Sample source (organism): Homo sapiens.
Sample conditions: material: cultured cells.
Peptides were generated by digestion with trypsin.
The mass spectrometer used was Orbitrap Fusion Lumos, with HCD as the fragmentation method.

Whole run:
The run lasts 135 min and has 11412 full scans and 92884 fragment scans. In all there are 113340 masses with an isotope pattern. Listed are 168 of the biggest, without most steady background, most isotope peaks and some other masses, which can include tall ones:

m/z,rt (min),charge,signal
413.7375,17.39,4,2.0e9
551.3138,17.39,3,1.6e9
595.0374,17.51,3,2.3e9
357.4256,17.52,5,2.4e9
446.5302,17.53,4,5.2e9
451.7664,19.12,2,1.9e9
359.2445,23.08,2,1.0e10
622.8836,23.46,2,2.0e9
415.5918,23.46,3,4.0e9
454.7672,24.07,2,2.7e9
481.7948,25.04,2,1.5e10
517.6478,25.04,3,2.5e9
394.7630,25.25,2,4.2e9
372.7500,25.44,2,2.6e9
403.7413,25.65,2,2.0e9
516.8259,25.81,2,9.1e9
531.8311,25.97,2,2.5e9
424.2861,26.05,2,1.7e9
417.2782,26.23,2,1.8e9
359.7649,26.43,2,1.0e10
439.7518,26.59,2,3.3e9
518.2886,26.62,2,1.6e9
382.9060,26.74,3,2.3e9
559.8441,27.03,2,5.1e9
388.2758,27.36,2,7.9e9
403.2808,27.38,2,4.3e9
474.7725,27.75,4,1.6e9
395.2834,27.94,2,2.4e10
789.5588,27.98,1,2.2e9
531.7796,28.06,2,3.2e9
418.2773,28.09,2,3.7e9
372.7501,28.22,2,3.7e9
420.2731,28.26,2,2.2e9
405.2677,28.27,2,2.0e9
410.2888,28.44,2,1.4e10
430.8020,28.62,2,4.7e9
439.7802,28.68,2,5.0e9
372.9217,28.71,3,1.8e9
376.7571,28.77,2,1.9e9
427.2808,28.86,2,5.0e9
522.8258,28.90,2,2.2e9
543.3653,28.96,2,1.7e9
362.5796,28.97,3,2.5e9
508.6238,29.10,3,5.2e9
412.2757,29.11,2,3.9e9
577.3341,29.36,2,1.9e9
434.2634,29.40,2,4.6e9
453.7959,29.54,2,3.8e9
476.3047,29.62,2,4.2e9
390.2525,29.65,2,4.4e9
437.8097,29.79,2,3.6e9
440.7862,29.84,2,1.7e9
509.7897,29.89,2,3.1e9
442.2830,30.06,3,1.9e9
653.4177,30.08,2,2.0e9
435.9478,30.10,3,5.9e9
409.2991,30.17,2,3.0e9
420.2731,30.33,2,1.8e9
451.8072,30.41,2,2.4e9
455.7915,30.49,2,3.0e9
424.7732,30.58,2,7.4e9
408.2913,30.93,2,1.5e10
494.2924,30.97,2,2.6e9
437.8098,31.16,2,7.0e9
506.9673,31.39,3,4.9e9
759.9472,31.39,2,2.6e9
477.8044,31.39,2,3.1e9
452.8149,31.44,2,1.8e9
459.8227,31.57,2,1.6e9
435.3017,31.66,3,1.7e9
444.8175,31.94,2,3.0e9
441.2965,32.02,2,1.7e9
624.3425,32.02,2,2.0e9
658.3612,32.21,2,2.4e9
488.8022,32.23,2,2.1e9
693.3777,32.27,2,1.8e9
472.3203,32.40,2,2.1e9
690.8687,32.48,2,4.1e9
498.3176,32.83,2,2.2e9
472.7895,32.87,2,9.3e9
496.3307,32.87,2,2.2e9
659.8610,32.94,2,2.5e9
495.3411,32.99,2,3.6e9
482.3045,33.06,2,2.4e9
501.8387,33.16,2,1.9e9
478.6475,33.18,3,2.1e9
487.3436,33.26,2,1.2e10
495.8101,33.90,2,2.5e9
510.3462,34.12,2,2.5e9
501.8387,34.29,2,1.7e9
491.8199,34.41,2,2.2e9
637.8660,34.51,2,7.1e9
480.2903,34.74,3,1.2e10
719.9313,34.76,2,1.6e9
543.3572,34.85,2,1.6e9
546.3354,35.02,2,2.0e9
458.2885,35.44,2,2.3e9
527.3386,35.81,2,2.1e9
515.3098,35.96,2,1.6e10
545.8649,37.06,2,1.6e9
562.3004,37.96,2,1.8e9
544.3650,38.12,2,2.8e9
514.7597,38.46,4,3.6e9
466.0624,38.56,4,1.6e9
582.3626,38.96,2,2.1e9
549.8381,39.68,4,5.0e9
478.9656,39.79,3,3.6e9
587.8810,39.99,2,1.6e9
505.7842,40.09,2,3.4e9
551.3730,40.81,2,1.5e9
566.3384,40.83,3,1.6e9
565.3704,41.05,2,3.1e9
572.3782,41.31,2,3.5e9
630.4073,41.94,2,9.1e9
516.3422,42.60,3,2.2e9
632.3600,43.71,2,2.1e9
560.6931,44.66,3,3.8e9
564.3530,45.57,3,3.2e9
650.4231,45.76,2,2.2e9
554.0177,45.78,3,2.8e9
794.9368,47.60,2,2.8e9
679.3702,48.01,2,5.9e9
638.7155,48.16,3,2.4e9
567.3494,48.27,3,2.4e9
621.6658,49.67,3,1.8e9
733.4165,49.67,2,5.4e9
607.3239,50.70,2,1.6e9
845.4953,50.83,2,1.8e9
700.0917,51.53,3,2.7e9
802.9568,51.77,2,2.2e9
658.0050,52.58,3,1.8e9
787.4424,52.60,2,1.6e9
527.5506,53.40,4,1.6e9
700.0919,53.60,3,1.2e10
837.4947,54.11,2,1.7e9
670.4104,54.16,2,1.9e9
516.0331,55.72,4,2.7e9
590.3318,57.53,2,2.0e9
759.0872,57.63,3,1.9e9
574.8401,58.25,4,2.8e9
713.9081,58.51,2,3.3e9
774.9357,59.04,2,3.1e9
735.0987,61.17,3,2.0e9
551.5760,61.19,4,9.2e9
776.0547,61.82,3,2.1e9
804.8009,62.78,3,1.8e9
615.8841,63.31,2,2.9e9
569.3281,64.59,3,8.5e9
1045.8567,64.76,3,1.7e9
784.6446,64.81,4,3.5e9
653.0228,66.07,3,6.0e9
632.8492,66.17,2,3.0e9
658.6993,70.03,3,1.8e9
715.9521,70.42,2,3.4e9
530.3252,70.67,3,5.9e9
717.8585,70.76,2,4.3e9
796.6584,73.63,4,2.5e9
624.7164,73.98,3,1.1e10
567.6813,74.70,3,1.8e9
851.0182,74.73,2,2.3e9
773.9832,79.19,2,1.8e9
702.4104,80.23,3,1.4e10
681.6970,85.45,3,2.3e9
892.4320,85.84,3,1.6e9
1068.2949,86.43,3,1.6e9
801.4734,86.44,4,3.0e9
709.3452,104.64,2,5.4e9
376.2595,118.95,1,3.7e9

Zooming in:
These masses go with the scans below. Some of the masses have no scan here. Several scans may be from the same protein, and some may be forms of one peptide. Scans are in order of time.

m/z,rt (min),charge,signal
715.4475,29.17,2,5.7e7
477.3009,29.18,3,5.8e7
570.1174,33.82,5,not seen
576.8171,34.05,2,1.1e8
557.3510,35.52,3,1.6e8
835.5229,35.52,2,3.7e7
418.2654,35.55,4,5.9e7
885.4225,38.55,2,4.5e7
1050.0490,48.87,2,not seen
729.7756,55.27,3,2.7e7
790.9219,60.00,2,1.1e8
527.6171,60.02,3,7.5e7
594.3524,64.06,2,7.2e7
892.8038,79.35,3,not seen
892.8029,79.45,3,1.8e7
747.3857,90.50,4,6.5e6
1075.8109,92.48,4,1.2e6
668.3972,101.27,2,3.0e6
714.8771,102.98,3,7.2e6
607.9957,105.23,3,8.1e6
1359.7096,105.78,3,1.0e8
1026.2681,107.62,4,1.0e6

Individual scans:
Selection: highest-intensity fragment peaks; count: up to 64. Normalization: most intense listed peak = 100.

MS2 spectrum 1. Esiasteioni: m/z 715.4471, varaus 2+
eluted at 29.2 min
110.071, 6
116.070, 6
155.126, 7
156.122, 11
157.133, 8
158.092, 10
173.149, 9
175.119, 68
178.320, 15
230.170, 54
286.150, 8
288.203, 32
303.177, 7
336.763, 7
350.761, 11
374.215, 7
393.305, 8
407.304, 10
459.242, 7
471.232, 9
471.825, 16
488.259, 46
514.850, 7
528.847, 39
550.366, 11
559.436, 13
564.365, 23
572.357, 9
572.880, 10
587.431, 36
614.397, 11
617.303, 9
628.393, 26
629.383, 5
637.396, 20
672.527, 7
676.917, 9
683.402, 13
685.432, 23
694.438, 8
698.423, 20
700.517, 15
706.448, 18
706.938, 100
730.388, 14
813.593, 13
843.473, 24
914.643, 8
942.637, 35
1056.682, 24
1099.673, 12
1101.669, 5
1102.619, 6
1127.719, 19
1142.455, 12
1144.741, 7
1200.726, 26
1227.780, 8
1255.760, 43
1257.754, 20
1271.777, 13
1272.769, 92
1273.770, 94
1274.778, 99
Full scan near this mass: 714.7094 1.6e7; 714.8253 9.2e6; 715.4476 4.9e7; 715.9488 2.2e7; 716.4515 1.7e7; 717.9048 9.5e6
What each peak is:
mz,ion
706.94,prec-NH3++
175.12,y1+
230.17,tag ion
488.26,y4+
1255.76,b7+
528.85,b5++
587.43,b1+
942.64,b4+
628.39,b7++
843.47,y7+
1056.68,b5+
564.37,b6++
1127.72,b6+
706.45,prec-H2O++
471.83,b4++
700.52,b2+
730.39,y6+
559.44,a1+
813.59,b3+
158.09,y1-NH3+
471.23,y4-NH3+
617.30,y5+
914.64,a4+
286.15,y2-NH3+
1227.78,a7+
374.22,y3+
303.18,y2+
672.53,a2+
Shortlist: {"[TMT6plex]-K[TMT6plex]ILENAQR": "99%"}

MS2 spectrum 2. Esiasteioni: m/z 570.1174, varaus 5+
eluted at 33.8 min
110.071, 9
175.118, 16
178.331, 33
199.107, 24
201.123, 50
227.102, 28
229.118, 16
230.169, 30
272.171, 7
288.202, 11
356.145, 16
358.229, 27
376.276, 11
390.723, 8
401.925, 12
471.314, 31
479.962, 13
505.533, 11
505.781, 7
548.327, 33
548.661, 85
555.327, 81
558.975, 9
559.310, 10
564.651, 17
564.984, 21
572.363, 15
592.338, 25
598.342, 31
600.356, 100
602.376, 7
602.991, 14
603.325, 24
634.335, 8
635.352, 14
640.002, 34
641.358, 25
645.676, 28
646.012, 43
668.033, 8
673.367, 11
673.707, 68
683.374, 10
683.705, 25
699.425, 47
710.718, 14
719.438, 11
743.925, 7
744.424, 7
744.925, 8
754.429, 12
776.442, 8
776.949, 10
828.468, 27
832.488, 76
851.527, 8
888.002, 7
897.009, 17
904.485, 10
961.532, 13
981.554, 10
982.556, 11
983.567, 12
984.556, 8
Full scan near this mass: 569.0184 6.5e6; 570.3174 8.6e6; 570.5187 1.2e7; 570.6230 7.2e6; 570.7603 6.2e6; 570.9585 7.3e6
What each peak is:
mz,ion
600.36,b3+
555.33,y10+++
832.49,y10++
673.71,y13+++
201.12,internal EV-CO
699.43,b4+
471.31,b2+
598.34,y11+++
230.17,tag ion
227.10,internal EP
828.47,b5+
358.23,b1+
641.36,y12+++
199.11,internal EP-CO
897.01,y11++
356.15,internal EPE
175.12,y1+
229.12,internal EV
572.36,a3+
961.53,y12++
479.96,y8+++
719.44,y8++
110.07,immonium H
888.00,y11-H2O++
272.17,y2+
Shortlist: {"[TMT6plex]-QLEVEPEEPEAENK[TMT6plex]HK[TMT6plex]PR": "99%"}

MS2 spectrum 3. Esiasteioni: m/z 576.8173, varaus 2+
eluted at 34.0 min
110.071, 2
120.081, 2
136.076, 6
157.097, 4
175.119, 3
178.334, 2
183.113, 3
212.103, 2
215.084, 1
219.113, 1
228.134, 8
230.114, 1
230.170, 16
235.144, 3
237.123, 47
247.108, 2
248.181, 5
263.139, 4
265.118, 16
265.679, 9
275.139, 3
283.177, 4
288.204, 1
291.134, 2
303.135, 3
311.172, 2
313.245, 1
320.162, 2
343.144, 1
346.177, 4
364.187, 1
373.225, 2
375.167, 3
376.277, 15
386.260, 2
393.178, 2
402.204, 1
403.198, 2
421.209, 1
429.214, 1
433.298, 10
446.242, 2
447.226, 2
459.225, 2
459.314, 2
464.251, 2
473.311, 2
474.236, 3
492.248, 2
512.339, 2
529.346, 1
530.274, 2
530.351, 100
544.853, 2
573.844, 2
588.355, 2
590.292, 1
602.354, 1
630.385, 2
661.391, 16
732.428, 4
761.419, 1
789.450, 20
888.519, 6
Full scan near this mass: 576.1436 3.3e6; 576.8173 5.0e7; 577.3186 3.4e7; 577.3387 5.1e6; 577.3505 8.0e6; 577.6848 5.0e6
What each peak is:
mz,ion
530.35,y3+
237.12,a2+
789.45,y6+
230.17,tag ion
661.39,y4+
265.12,b2+
376.28,y1+
433.30,y2+
228.13,internal VGA
136.08,immonium Y
888.52,y7+
732.43,y5+
157.10,internal VG
346.18,b3-H2O+
263.14,internal YV
474.24,b5-H2O+
235.14,internal YV-CO
403.20,b4-H2O+
320.16,internal YVG
464.25,a5+
492.25,b5+
512.34,y3-H2O+
247.11,b2-H2O+
421.21,b4+
364.19,b3+
Shortlist: {"TYVGAMPGK[TMT6plex]": "99%"}

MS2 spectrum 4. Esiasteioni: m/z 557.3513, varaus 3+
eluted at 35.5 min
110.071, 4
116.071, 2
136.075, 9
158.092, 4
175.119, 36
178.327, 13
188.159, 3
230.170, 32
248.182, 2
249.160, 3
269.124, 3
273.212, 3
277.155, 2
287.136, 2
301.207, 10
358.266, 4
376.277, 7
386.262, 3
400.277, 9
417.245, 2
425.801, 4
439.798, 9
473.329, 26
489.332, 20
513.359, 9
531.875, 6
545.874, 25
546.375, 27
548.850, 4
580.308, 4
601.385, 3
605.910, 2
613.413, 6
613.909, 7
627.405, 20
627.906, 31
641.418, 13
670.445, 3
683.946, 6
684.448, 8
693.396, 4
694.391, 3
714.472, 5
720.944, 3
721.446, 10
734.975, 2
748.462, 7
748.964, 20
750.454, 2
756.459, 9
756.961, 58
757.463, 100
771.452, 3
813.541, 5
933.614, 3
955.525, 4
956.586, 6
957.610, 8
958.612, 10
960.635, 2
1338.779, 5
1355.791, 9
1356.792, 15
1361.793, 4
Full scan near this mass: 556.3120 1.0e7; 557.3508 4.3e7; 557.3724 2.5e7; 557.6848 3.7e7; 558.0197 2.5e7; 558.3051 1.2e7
What each peak is:
mz,ion
175.12,y1+
230.17,tag ion
627.91,b6++ isotope
546.38,b5++ isotope
545.87,b5++
627.41,b6++
489.33,b4++
439.80,b3++
136.08,immonium Y
684.45,b7++ isotope
748.46,b8++
683.95,b7++
358.27,b1+
158.09,y1-NH3+
693.40,y5+
580.31,y4+
955.53,y7+
287.14,y2-NH3+
960.64,b4-NH3+
417.25,y3+
Shortlist: {"[TMT6plex]-KK[TMT6plex]YVIYIER": "80%", "K[TMT6plex]K[TMT6plex]YVIYIER": "10%"}

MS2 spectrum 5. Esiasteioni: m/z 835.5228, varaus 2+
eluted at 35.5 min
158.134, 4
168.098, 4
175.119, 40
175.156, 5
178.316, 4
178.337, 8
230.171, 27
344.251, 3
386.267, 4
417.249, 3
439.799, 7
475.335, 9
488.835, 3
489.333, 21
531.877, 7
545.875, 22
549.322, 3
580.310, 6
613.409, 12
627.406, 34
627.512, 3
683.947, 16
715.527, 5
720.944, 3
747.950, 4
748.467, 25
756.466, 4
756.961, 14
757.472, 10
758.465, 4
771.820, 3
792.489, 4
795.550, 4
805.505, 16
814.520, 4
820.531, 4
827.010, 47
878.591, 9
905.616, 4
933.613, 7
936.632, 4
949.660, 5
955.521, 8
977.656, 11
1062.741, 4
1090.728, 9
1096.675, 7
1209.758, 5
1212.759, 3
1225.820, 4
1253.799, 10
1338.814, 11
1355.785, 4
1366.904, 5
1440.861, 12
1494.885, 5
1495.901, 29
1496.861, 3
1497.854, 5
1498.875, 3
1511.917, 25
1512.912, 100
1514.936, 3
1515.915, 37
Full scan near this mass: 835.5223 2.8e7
What each peak is:
mz,ion
827.01,prec-NH3++
175.12,y1+
627.41,b6++
230.17,tag ion
748.47,b8++
545.88,b5++
489.33,b4++
683.95,b7++
977.66,b4+
1253.80,b6+
878.59,b3+
1090.73,b5+
955.52,y7+
580.31,y4+
1366.90,b7+
715.53,b2+
949.66,a4+
1062.74,a5+
417.25,y3+
Shortlist: {"[TMT6plex]-KK[TMT6plex]YVIYIER": "60%", "K[TMT6plex]K[TMT6plex]YVIYIER": "20%"}

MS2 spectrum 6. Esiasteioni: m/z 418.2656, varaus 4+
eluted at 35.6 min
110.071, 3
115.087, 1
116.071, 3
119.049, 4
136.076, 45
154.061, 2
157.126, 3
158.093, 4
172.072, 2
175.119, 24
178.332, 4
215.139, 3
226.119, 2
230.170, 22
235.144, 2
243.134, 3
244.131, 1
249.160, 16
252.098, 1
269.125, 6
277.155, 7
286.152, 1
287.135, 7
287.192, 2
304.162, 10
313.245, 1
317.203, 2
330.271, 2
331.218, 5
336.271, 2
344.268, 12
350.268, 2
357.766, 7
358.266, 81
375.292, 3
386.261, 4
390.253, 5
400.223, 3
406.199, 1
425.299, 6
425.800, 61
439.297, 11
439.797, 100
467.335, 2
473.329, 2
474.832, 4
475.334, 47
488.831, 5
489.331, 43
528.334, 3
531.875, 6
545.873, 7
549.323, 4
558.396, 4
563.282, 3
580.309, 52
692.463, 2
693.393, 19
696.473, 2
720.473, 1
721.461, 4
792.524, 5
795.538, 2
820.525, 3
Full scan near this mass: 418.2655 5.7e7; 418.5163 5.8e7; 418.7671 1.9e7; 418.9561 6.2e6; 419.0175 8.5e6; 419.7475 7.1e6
What each peak is:
mz,ion
439.80,b3++
358.27,b1+
580.31,y4+
136.08,immonium Y
489.33,b4++
175.12,y1+
230.17,tag ion
693.39,y5+
249.16,internal IY-CO
304.16,y2+
287.14,y2-NH3+
545.87,b5++
277.16,internal IY
158.09,y1-NH3+
563.28,y4-NH3+
400.22,y3-NH3+
215.14,internal IE-CO
243.13,internal IE
330.27,a1+
286.15,y2-H2O+
406.20,internal YIE
Shortlist: {"[TMT6plex]-KK[TMT6plex]YVIYIER": "85%"}

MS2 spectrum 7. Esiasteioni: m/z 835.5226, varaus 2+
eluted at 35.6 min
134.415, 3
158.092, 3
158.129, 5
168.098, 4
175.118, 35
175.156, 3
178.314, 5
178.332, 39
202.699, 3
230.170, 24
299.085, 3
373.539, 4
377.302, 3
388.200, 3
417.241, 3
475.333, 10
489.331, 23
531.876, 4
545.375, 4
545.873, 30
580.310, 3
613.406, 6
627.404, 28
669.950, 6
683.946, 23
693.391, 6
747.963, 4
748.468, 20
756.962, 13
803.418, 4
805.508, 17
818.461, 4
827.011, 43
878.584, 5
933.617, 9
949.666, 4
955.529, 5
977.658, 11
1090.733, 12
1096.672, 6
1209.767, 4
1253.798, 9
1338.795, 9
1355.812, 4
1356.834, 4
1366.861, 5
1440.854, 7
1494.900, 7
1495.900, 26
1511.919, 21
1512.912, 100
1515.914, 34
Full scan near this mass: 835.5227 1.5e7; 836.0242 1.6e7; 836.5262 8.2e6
Same neutral mass as scan 6, in a different charge state and at about the same time. Shared peaks include scan 6's b4++, b5++, y1+, y4+ and y5+.
What each peak is:
mz,ion
827.01,prec-NH3++
175.12,y1+
545.87,b5++
627.40,b6++
230.17,tag ion
683.95,b7++
489.33,b4++
748.47,b8++
1090.73,b5+
977.66,b4+
1253.80,b6+
693.39,y5+
878.58,b3+
955.53,y7+
158.09,y1-NH3+
580.31,y4+
417.24,y3+
Shortlist: {"[TMT6plex]-KK[TMT6plex]YVIYIER": "85%", "K[TMT6plex]K[TMT6plex]YVIYIER": "5%"}

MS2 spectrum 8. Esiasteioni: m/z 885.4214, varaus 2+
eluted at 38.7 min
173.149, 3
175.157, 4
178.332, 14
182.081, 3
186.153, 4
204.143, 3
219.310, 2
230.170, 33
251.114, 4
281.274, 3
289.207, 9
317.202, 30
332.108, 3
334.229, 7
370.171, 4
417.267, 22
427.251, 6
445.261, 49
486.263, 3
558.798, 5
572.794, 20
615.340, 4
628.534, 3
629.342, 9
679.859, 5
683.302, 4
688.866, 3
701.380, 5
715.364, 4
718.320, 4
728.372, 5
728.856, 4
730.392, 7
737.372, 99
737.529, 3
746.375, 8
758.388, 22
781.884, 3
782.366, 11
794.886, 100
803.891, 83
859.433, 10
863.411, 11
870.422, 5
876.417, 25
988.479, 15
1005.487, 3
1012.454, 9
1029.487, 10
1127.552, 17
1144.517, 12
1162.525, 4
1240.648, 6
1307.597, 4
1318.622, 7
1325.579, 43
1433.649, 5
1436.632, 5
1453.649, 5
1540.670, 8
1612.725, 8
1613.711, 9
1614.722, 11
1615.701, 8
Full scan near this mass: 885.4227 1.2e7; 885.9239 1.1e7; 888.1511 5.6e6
What each peak is:
mz,ion
794.89,b12++
737.37,b11++
445.26,b2+
1325.58,y11+
230.17,tag ion
317.20,b1+
876.42,prec-H2O++
417.27,a2+
758.39,b5+
572.79,b8++
1127.55,b8-NH3+
988.48,b7+
782.37,y6+
859.43,b6+
1012.45,y8+
629.34,b4+
289.21,a1+
730.39,a5+
427.25,b2-H2O+
728.37,b11-H2O++
679.86,b10++
1453.65,y12+
728.86,b11-NH3++
718.32,y12-H2O++
486.26,internal RLTD
182.08,y1+
332.11,internal TDD
Shortlist: {"[TMT6plex]-SQPSETERLTDDY": "99%"}

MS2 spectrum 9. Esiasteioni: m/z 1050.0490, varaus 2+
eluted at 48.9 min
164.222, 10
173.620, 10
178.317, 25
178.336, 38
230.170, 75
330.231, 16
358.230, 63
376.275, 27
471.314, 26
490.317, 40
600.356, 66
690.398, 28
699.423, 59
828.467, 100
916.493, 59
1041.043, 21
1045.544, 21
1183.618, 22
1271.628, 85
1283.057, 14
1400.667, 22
Compared with scan 2, this peptide measures about 747.47 Da lighter. The peaks in common include scan 2's b1+, b2+, b3+, b4+ and b5+.
What each peak is:
mz,ion
828.47,b5+
1271.63,y9+
230.17,tag ion
600.36,b3+
358.23,b1+
916.49,y6+
699.42,b4+
490.32,y2+
690.40,y4+
376.28,y1+
471.31,b2+
1183.62,b8+
1400.67,y10+
1041.04,prec-H2O++
1045.54,y7+
330.23,a1+
Shortlist: {"[TMT6plex]-QLEVEPEEPEAENK[TMT6plex]": "99%"}

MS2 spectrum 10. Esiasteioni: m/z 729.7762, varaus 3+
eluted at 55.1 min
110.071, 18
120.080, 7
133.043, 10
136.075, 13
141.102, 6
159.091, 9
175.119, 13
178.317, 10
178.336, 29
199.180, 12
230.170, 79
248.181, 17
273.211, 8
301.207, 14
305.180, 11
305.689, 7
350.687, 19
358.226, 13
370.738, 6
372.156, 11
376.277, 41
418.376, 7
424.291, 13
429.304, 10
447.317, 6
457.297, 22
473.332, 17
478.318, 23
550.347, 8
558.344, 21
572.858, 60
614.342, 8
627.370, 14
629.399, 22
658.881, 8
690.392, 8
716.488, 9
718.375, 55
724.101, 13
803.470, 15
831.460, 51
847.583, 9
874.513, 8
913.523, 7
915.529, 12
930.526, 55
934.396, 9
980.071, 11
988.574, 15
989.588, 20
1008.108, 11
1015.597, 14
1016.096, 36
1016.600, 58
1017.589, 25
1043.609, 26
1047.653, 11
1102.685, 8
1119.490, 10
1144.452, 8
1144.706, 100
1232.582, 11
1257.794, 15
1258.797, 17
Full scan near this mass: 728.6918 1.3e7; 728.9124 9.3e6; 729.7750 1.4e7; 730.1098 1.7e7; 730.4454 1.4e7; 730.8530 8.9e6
What each peak is:
mz,ion
1144.71,y6+
230.17,tag ion
572.86,y6++
718.38,b5+
930.53,b7+
831.46,b6+
376.28,y1+
1043.61,b8+
629.40,y7++
457.30,b3+
558.34,b4+
1258.80,y7+ isotope
1257.79,y7+
301.21,b1+
358.23,b2+
424.29,y3++
724.10,prec-NH3+++
1047.65,y5+
133.04,immonium C(cam)
429.30,a3+
847.58,y3+
273.21,a1+
Shortlist: {"[TMT6plex]-AGVTC[Carbamidomethyl]IVLPAENK[TMT6plex]K[TMT6plex]": "99%"}

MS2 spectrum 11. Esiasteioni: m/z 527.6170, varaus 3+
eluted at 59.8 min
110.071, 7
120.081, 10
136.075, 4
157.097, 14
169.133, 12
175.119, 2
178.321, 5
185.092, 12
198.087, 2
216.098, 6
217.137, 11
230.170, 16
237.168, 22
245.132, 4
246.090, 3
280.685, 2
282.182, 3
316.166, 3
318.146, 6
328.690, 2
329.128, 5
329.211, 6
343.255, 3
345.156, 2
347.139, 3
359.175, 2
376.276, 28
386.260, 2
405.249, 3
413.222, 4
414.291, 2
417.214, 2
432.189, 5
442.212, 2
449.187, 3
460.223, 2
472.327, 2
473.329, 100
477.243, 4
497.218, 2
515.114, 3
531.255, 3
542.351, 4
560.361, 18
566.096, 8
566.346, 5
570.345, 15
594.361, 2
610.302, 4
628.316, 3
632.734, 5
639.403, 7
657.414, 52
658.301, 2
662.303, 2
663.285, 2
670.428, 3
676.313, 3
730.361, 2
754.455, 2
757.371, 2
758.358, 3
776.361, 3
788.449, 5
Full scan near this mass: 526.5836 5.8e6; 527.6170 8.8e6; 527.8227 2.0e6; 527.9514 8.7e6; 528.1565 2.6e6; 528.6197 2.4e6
What each peak is:
mz,ion
473.33,y2+
657.41,y4+
376.28,y1+
237.17,y2++
560.36,y3+
230.17,tag ion
157.10,internal PS-CO
185.09,internal PS
217.14,a2+
120.08,immonium F
639.40,y4-H2O+
216.10,internal NT
329.21,y4++
318.15,internal SVM
329.13,internal MNT-H2O
788.45,y5+
542.35,y3-H2O+
245.13,b2+
347.14,internal MNT
776.36,b7-NH3+
676.31,b6-H2O+
246.09,internal MN
359.18,b3+
460.22,b4+
280.69,y3++
442.21,b4-H2O+
198.09,internal NT-H2O
Shortlist: {"IMNTFSVMPSPK[TMT6plex]": "99%"}

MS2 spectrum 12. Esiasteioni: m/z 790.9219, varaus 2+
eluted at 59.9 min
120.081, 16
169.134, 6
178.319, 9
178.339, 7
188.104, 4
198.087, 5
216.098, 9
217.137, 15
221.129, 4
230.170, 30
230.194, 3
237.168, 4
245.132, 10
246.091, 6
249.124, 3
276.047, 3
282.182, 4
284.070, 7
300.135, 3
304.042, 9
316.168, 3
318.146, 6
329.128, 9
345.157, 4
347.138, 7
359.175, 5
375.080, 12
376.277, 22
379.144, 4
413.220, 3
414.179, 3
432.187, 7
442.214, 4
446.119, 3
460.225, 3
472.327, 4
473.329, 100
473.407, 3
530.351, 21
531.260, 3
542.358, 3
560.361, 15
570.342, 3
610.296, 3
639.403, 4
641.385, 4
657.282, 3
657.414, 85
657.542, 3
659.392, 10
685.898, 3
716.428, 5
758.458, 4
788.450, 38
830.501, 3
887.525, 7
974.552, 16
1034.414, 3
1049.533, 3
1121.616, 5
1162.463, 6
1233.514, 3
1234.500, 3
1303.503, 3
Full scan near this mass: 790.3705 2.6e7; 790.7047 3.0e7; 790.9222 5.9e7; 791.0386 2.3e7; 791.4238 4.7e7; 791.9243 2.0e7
Same neutral mass as scan 11, at another charge and at about the same time. The peaks in common include that scan's b2+, b3+, b4+, y1+, y2+, y3+, y4+ and y5+.
What each peak is:
mz,ion
473.33,y2+
657.41,y4+
788.45,y5+
230.17,tag ion
376.28,y1+
974.55,y7+
120.08,immonium F
217.14,a2+
560.36,y3+
245.13,b2+
329.13,internal MNT-H2O
216.10,internal NT
347.14,internal MNT
887.53,y6+
318.15,internal SVM
246.09,internal MN
1121.62,y8+
198.09,internal NT-H2O
359.18,b3+
639.40,y4-H2O+
188.10,internal NT-CO
221.13,internal TF-CO
442.21,b4-H2O+
542.36,y3-H2O+
249.12,internal TF
460.23,b4+
Shortlist: {"IMNTFSVMPSPK[TMT6plex]": "99%"}

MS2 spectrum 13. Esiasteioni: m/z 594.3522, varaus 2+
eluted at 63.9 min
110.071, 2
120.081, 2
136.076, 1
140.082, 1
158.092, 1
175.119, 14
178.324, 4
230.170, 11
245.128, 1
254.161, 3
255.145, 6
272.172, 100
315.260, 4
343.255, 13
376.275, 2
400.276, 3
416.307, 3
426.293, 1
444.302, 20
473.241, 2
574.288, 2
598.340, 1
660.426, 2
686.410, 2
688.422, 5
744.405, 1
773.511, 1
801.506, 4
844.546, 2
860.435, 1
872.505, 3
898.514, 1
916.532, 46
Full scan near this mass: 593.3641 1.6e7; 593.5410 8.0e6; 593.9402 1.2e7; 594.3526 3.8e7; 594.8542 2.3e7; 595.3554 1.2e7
What each peak is:
mz,ion
272.17,y2+
916.53,b6+
444.30,b2+
175.12,y1+
343.26,b1+
230.17,tag ion
255.15,y2-NH3+
688.42,b4+
315.26,a1+
801.51,b5+
416.31,a2+
254.16,y2-H2O+
473.24,internal PFLD
120.08,immonium F
660.43,a4+
773.51,a5+
158.09,y1-NH3+
426.29,b2-H2O+
744.41,y6+
245.13,internal PF
Shortlist: {"[TMT6plex]-LTPFLDPR": "99%"}

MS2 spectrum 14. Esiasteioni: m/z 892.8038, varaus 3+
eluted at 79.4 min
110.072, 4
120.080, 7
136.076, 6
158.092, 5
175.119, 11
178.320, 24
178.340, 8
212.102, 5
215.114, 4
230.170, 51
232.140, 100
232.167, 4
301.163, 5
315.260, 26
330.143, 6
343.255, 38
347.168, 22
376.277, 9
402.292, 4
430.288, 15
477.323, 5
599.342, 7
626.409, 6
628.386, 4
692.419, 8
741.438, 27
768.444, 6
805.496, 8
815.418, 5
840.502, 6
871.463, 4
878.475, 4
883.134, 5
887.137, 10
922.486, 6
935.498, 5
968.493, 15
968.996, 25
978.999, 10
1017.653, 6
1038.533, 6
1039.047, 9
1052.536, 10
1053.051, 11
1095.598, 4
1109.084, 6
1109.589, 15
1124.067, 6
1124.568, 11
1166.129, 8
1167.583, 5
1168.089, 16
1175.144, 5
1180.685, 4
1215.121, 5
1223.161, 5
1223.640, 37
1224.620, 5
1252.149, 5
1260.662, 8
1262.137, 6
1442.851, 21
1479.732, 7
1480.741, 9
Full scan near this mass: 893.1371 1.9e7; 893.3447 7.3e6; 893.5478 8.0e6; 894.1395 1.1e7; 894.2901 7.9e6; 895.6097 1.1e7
What each peak is:
mz,ion
232.14,y2+
230.17,tag ion
343.26,b1+
741.44,b5+
315.26,a1+
969.00,y17++ isotope
347.17,y3+
968.49,y17++
430.29,b2+
1124.57,y20++ isotope
175.12,y1+
1052.54,b17++
979.00,b16++
887.14,prec-NH3+++
1480.74,y13+ isotope
1479.73,y13+
599.34,b9++
120.08,immonium F
1124.07,y20++
626.41,b4+
840.50,b6+
330.14,y3-NH3+
1109.08,b18++
1167.58,y21++
158.09,y1-NH3+
935.50,y8+
215.11,y2-NH3+
402.29,a2+
871.46,b14++
Shortlist: {"[TMT6plex]-ISPVDVNSRPSSC[Carbamidomethyl]LTNFLLN[Deamidated]GR": "99%"}

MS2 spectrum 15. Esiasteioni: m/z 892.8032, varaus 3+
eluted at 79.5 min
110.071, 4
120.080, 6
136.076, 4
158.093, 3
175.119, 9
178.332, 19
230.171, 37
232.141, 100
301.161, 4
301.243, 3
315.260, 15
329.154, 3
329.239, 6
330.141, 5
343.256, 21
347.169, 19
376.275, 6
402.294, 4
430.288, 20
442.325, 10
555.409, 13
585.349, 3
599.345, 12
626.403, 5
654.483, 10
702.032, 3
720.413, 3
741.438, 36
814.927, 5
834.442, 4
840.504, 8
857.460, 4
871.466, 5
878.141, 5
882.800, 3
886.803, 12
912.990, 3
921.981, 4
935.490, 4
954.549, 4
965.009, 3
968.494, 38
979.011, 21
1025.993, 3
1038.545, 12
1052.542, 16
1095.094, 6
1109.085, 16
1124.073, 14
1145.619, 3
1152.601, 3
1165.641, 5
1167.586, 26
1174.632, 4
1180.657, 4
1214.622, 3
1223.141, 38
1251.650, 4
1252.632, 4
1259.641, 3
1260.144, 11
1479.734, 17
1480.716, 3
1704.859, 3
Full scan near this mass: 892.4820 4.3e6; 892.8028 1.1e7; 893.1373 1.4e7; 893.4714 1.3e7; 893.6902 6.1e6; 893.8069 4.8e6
The same precursor as scan 14 and at about the same time. Recurring here: scan 14's y1+, y2+, y3+, y8+, y13+, y17++, y20++ and y21++.
What each peak is:
mz,ion
232.14,y2+
1223.14,b20++
968.49,y17++
230.17,tag ion
741.44,b5+
1167.59,y21++
343.26,b1+
979.01,b16++
430.29,b2+
347.17,y3+
1479.73,y13+
1109.09,b18++
1052.54,b17++
315.26,a1+
1124.07,y20++
599.35,b9++
886.80,prec-H2O+++
175.12,y1+
840.50,b6+
120.08,immonium F
1165.64,b19++
814.93,b13++
330.14,y3-NH3+
626.40,b4+
871.47,b14++
921.98,b15++
1180.66,b9-NH3+
1251.65,b21++
402.29,a2+
954.55,b7+
935.49,y8+
834.44,y7+
1214.62,b20-NH3++
720.41,y6+
158.09,y1-NH3+
1704.86,y15-H2O+
1025.99,y18++
912.99,b15-H2O++
Shortlist: {"[TMT6plex]-ISPVDVNSRPSSC[Carbamidomethyl]LTNFLLN[Deamidated]GR": "99%"}

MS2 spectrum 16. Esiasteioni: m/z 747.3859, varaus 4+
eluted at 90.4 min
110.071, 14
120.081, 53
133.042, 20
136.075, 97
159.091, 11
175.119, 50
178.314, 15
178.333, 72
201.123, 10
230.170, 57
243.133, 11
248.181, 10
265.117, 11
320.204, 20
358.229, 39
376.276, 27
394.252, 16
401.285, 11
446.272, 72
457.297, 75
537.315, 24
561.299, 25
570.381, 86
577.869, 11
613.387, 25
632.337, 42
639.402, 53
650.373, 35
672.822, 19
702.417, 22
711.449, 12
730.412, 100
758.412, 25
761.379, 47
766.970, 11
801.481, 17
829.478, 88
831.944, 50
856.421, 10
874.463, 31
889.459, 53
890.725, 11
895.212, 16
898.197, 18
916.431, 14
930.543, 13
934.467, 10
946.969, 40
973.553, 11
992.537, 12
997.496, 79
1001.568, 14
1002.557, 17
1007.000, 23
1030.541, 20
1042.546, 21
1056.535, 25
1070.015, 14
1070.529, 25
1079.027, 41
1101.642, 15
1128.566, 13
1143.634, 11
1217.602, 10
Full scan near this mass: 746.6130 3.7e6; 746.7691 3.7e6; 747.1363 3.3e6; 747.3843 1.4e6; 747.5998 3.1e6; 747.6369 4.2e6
What each peak is:
mz,ion
730.41,b4+
136.08,immonium Y
829.48,b5+
570.38,b3+
997.50,y18++
457.30,b2+
446.27,y4+
230.17,tag ion
120.08,immonium F
889.46,y16++
175.12,y1+
831.94,y15++
761.38,y7+
632.34,y6+
1079.03,y19++
946.97,y17++
358.23,b1+
650.37,y12++
874.46,y8+
758.41,y14++
561.30,y5+
1056.54,b16++
1007.00,b15++
702.42,a4+
133.04,immonium C(cam)
801.48,a5+
1070.02,y19-H2O++
1128.57,y20++
992.54,b6+
1143.63,y11+
265.12,internal YT
243.13,internal LE
Shortlist: {"[TMT6plex]-QVIC[Carbamidomethyl]VYTDDFTDRLGVLEADSAIR with an M+1 precursor": "99%"}

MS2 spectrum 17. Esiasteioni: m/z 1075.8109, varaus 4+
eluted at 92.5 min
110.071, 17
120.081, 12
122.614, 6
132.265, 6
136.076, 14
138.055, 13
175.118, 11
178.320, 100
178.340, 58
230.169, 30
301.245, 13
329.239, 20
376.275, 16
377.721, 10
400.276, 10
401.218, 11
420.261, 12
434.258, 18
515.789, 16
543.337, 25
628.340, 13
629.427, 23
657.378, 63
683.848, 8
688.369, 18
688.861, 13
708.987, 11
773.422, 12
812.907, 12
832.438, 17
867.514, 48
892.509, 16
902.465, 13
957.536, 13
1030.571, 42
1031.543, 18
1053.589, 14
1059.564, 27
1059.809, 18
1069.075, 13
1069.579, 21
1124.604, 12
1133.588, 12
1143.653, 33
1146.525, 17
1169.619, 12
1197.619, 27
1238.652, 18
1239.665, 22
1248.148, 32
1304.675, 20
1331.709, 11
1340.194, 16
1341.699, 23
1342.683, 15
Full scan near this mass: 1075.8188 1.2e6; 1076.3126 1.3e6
What each peak is:
mz,ion
657.38,b4+
867.51,b6+
1030.57,b7+
1143.65,b8+
1248.15,y20++
230.17,tag ion
1059.56,prec-CH4SO++++
1197.62,y19++
543.34,b3+
629.43,y3+
1069.58,y16++ isotope
1304.68,y21++
329.24,b1+
1059.81,prec-CH4SO++++ isotope
110.07,immonium H
832.44,y20+++
1340.19,y22++
892.51,y13++
136.08,immonium Y
1069.08,y16++
301.25,a1+
1133.59,y17++
1124.60,y17-H2O++
420.26,y5-NH3++
175.12,y1+
1331.71,y22-NH3++
Shortlist: {"[TMT6plex]-VVDNPIYLSDM[Oxidation]GAALTGAESHELQDVLEETNIPK[TMT6plex]R with an M+1 precursor": "90%"}

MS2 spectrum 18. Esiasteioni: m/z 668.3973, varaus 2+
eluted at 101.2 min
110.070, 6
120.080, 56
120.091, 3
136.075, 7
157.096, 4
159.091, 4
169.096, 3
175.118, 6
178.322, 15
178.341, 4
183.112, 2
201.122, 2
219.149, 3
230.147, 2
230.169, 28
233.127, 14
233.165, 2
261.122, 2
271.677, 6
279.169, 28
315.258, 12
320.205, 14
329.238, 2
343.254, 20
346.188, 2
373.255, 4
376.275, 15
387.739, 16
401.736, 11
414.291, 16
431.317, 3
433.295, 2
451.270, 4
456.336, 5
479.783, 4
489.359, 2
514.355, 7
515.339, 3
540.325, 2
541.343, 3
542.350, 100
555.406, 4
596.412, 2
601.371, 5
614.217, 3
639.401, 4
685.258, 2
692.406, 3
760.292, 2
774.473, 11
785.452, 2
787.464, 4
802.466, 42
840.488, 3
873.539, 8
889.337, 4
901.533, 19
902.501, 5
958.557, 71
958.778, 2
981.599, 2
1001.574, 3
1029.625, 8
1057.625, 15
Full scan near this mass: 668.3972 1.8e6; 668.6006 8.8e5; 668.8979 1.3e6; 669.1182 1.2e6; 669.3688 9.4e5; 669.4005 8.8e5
What each peak is:
mz,ion
542.35,b3+
958.56,b7+
120.08,immonium F
802.47,b5+
279.17,y2+
230.17,tag ion
343.25,b1+
901.53,b6+
414.29,b2+
1057.63,b8+
233.13,internal PY-CO
315.26,a1+
774.47,a5+
1029.63,a8+
873.54,a6+
136.08,immonium Y
514.36,a3+
639.40,b4+
157.10,internal VG
261.12,internal PY
Shortlist: {"[TMT6plex]-LAQPYVGVFL": "99%"}

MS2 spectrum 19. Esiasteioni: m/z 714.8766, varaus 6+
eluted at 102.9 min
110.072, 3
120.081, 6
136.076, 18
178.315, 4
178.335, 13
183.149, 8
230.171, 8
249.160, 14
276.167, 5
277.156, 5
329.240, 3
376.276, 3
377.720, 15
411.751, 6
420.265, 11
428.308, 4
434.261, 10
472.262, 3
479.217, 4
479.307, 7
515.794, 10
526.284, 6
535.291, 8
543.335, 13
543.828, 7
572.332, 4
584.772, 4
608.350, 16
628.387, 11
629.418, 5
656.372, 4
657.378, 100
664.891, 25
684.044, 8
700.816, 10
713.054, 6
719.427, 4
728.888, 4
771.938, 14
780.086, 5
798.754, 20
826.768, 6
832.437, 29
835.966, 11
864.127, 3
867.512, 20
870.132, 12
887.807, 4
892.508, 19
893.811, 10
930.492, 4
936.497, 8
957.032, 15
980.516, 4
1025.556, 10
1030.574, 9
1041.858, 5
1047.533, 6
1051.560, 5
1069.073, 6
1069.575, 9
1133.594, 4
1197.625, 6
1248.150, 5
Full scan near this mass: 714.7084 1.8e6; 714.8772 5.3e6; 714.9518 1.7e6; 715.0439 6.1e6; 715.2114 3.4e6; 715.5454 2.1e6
What each peak is:
mz,ion
657.38,b4+
832.44,y20+++
664.89,y9++
798.75,y19+++
867.51,b6+
892.51,y13++
136.08,immonium Y
608.35,y8++
957.03,y14++
249.16,internal IY-CO
771.94,y11++
543.34,b3+
870.13,y21+++
420.27,y5-NH3++
835.97,y12++
1025.56,y15++
893.81,y22+++
1069.58,y16++ isotope
1030.57,b7+
936.50,y24+++
230.17,tag ion
684.04,y15+++
543.83,y7++
479.31,y6++
1069.07,y16++
1197.63,y19++
713.05,y16+++
1047.53,y27+++
277.16,internal IY
1248.15,y20++
656.37,y9-NH3++
428.31,b2+
479.22,internal YLSD
1133.59,y17++
110.07,immonium H
329.24,b1+
Shortlist: {"[TMT6plex]-VVDNPIYLSDMGAALTGAESHELQDVLEETNIPK[TMT6plex]R with an M+1 precursor": "99%"}

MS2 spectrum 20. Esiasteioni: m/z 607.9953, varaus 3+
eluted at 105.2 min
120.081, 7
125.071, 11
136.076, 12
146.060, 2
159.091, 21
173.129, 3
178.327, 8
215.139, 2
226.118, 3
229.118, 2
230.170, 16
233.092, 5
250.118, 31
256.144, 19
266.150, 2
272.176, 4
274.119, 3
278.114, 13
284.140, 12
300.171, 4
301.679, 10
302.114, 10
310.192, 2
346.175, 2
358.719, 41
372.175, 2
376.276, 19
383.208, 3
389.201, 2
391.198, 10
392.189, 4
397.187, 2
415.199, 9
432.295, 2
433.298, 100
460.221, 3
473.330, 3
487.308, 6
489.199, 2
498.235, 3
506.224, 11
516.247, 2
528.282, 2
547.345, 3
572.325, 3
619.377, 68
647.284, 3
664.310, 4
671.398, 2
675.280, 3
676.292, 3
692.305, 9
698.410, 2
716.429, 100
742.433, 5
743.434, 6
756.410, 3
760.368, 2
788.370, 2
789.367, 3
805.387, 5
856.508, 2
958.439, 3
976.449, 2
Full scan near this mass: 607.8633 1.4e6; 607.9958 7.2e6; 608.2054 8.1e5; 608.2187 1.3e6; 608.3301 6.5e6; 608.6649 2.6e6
What each peak is:
mz,ion
433.30,y2+
716.43,y4+
619.38,y3+
358.72,y4++
250.12,a2+
159.09,immonium W
256.14,internal PW-CO
376.28,y1+
230.17,tag ion
278.11,b2+
136.08,immonium Y
284.14,internal PW
506.22,b4+
391.20,b3+
301.68,y3-NH3++
302.11,internal DW
415.20,internal LDW
692.31,b5+
805.39,b6+
272.18,internal WL-CO
300.17,internal WL
664.31,a5+
675.28,b5-NH3+
274.12,internal DW-CO
215.14,internal LT
489.20,b4-NH3+
310.19,y3++
788.37,b6-NH3+
528.28,internal LDWL
229.12,internal LD
976.45,b8-NH3+
516.25,internal DWLT
Shortlist: {"NYLDWLTSIPWGK[TMT6plex]": "99%"}

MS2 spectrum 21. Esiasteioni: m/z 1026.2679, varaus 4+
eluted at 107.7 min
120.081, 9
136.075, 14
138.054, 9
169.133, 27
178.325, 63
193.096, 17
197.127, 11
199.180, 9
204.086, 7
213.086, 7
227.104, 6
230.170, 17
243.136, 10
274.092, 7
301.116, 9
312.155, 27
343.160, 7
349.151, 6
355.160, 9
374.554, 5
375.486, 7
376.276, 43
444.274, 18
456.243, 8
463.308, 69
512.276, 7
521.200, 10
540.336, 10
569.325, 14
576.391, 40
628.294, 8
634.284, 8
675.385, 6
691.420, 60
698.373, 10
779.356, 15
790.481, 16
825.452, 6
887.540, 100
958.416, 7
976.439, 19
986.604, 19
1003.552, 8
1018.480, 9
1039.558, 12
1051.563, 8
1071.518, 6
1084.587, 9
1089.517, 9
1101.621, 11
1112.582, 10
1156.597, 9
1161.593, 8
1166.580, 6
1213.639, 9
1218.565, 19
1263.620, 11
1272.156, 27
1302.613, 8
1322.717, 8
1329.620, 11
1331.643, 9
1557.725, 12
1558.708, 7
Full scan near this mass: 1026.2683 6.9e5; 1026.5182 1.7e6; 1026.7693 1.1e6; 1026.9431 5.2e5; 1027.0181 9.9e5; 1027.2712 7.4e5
What each peak is:
mz,ion
887.54,y6+
463.31,y2+
691.42,y4+
376.28,y1+
576.39,y3+
312.16,internal DVP
169.13,internal VP-CO
1272.16,y20++
1218.57,b12+
986.60,y7+
976.44,b10+
444.27,y6++
193.10,a2+
230.17,tag ion
790.48,y5+
569.33,internal PSSALL
136.08,immonium Y
1101.62,y8+
197.13,internal VP
521.20,b5+
243.14,internal LE
1089.52,b11+
301.12,internal QGD
1331.64,b13+
355.16,internal PEQ
120.08,immonium F
456.24,internal PSSAL
958.42,b10-H2O+
343.16,internal PSSA
213.09,internal DP
349.15,b3+
1071.52,b11-H2O+
227.10,internal PE
Shortlist: {"GYQGDPSSALLELLDPEQNANFLDHYLDVPVDLSK[TMT6plex]": "90%"}

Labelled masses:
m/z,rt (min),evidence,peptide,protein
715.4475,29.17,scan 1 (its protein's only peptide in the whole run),[TMT6plex]-K[TMT6plex]ILENAQR,STAT1 (rests on one peptide)
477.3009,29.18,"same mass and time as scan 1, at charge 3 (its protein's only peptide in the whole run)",[TMT6plex]-K[TMT6plex]ILENAQR,STAT1 (rests on one peptide)
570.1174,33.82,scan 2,[TMT6plex]-QLEVEPEEPEAENK[TMT6plex]HK[TMT6plex]PR,LONP1
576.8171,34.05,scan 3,TYVGAMPGK[TMT6plex],LONP1
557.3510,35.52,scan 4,[TMT6plex]-KK[TMT6plex]YVIYIER (site uncertain),RPL26L1 (or a close relative)
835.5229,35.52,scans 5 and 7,[TMT6plex]-KK[TMT6plex]YVIYIER (site uncertain),RPL26L1 (or a close relative)
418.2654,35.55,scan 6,[TMT6plex]-KK[TMT6plex]YVIYIER,RPL26L1 (or a close relative)
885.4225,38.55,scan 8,[TMT6plex]-SQPSETERLTDDY,ITGA3
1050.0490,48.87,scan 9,[TMT6plex]-QLEVEPEEPEAENK[TMT6plex],LONP1
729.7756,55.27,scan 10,[TMT6plex]-AGVTC[Carbamidomethyl]IVLPAENK[TMT6plex]K[TMT6plex],LONP1
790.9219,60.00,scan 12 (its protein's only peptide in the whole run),IMNTFSVMPSPK[TMT6plex],TUBB2B (or a close relative) (rests on one peptide)
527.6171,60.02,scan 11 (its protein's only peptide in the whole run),IMNTFSVMPSPK[TMT6plex],TUBB2B (or a close relative) (rests on one peptide)
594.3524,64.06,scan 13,[TMT6plex]-LTPFLDPR,INTS13
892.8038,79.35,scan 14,[TMT6plex]-ISPVDVNSRPSSC[Carbamidomethyl]LTNFLLN[Deamidated]GR,INTS13
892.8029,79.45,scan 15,[TMT6plex]-ISPVDVNSRPSSC[Carbamidomethyl]LTNFLLN[Deamidated]GR,INTS13
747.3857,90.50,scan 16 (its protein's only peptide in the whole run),[TMT6plex]-QVIC[Carbamidomethyl]VYTDDFTDRLGVLEADSAIR with an M+1 precursor,C11orf68 (rests on one peptide)
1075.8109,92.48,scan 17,[TMT6plex]-VVDNPIYLSDM[Oxidation]GAALTGAESHELQDVLEETNIPK[TMT6plex]R with an M+1 precursor,LONP1
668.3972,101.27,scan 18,[TMT6plex]-LAQPYVGVFL,LONP1
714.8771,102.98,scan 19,[TMT6plex]-VVDNPIYLSDMGAALTGAESHELQDVLEETNIPK[TMT6plex]R with an M+1 precursor,LONP1
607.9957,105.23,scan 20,NYLDWLTSIPWGK[TMT6plex],LONP1
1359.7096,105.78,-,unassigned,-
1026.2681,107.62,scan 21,GYQGDPSSALLELLDPEQNANFLDHYLDVPVDLSK[TMT6plex],LONP1

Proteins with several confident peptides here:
- Scans 2, 3, 9, 10, 17, 18, 19, 20 and 21: 8 peptides of Lon protease homolog, mitochondrial (LONP1, P36776). These scans cover residues 159-168, 219-236, 324-358, 460-472, 564-572, 598-632 and 905-918 of its 959 residues.
- Scans 13, 14 and 15: 2 peptides of Integrator complex subunit 13 (INTS13, Q9NVM9). These scans cover residues 337-358 and 427-434 of its 706 residues.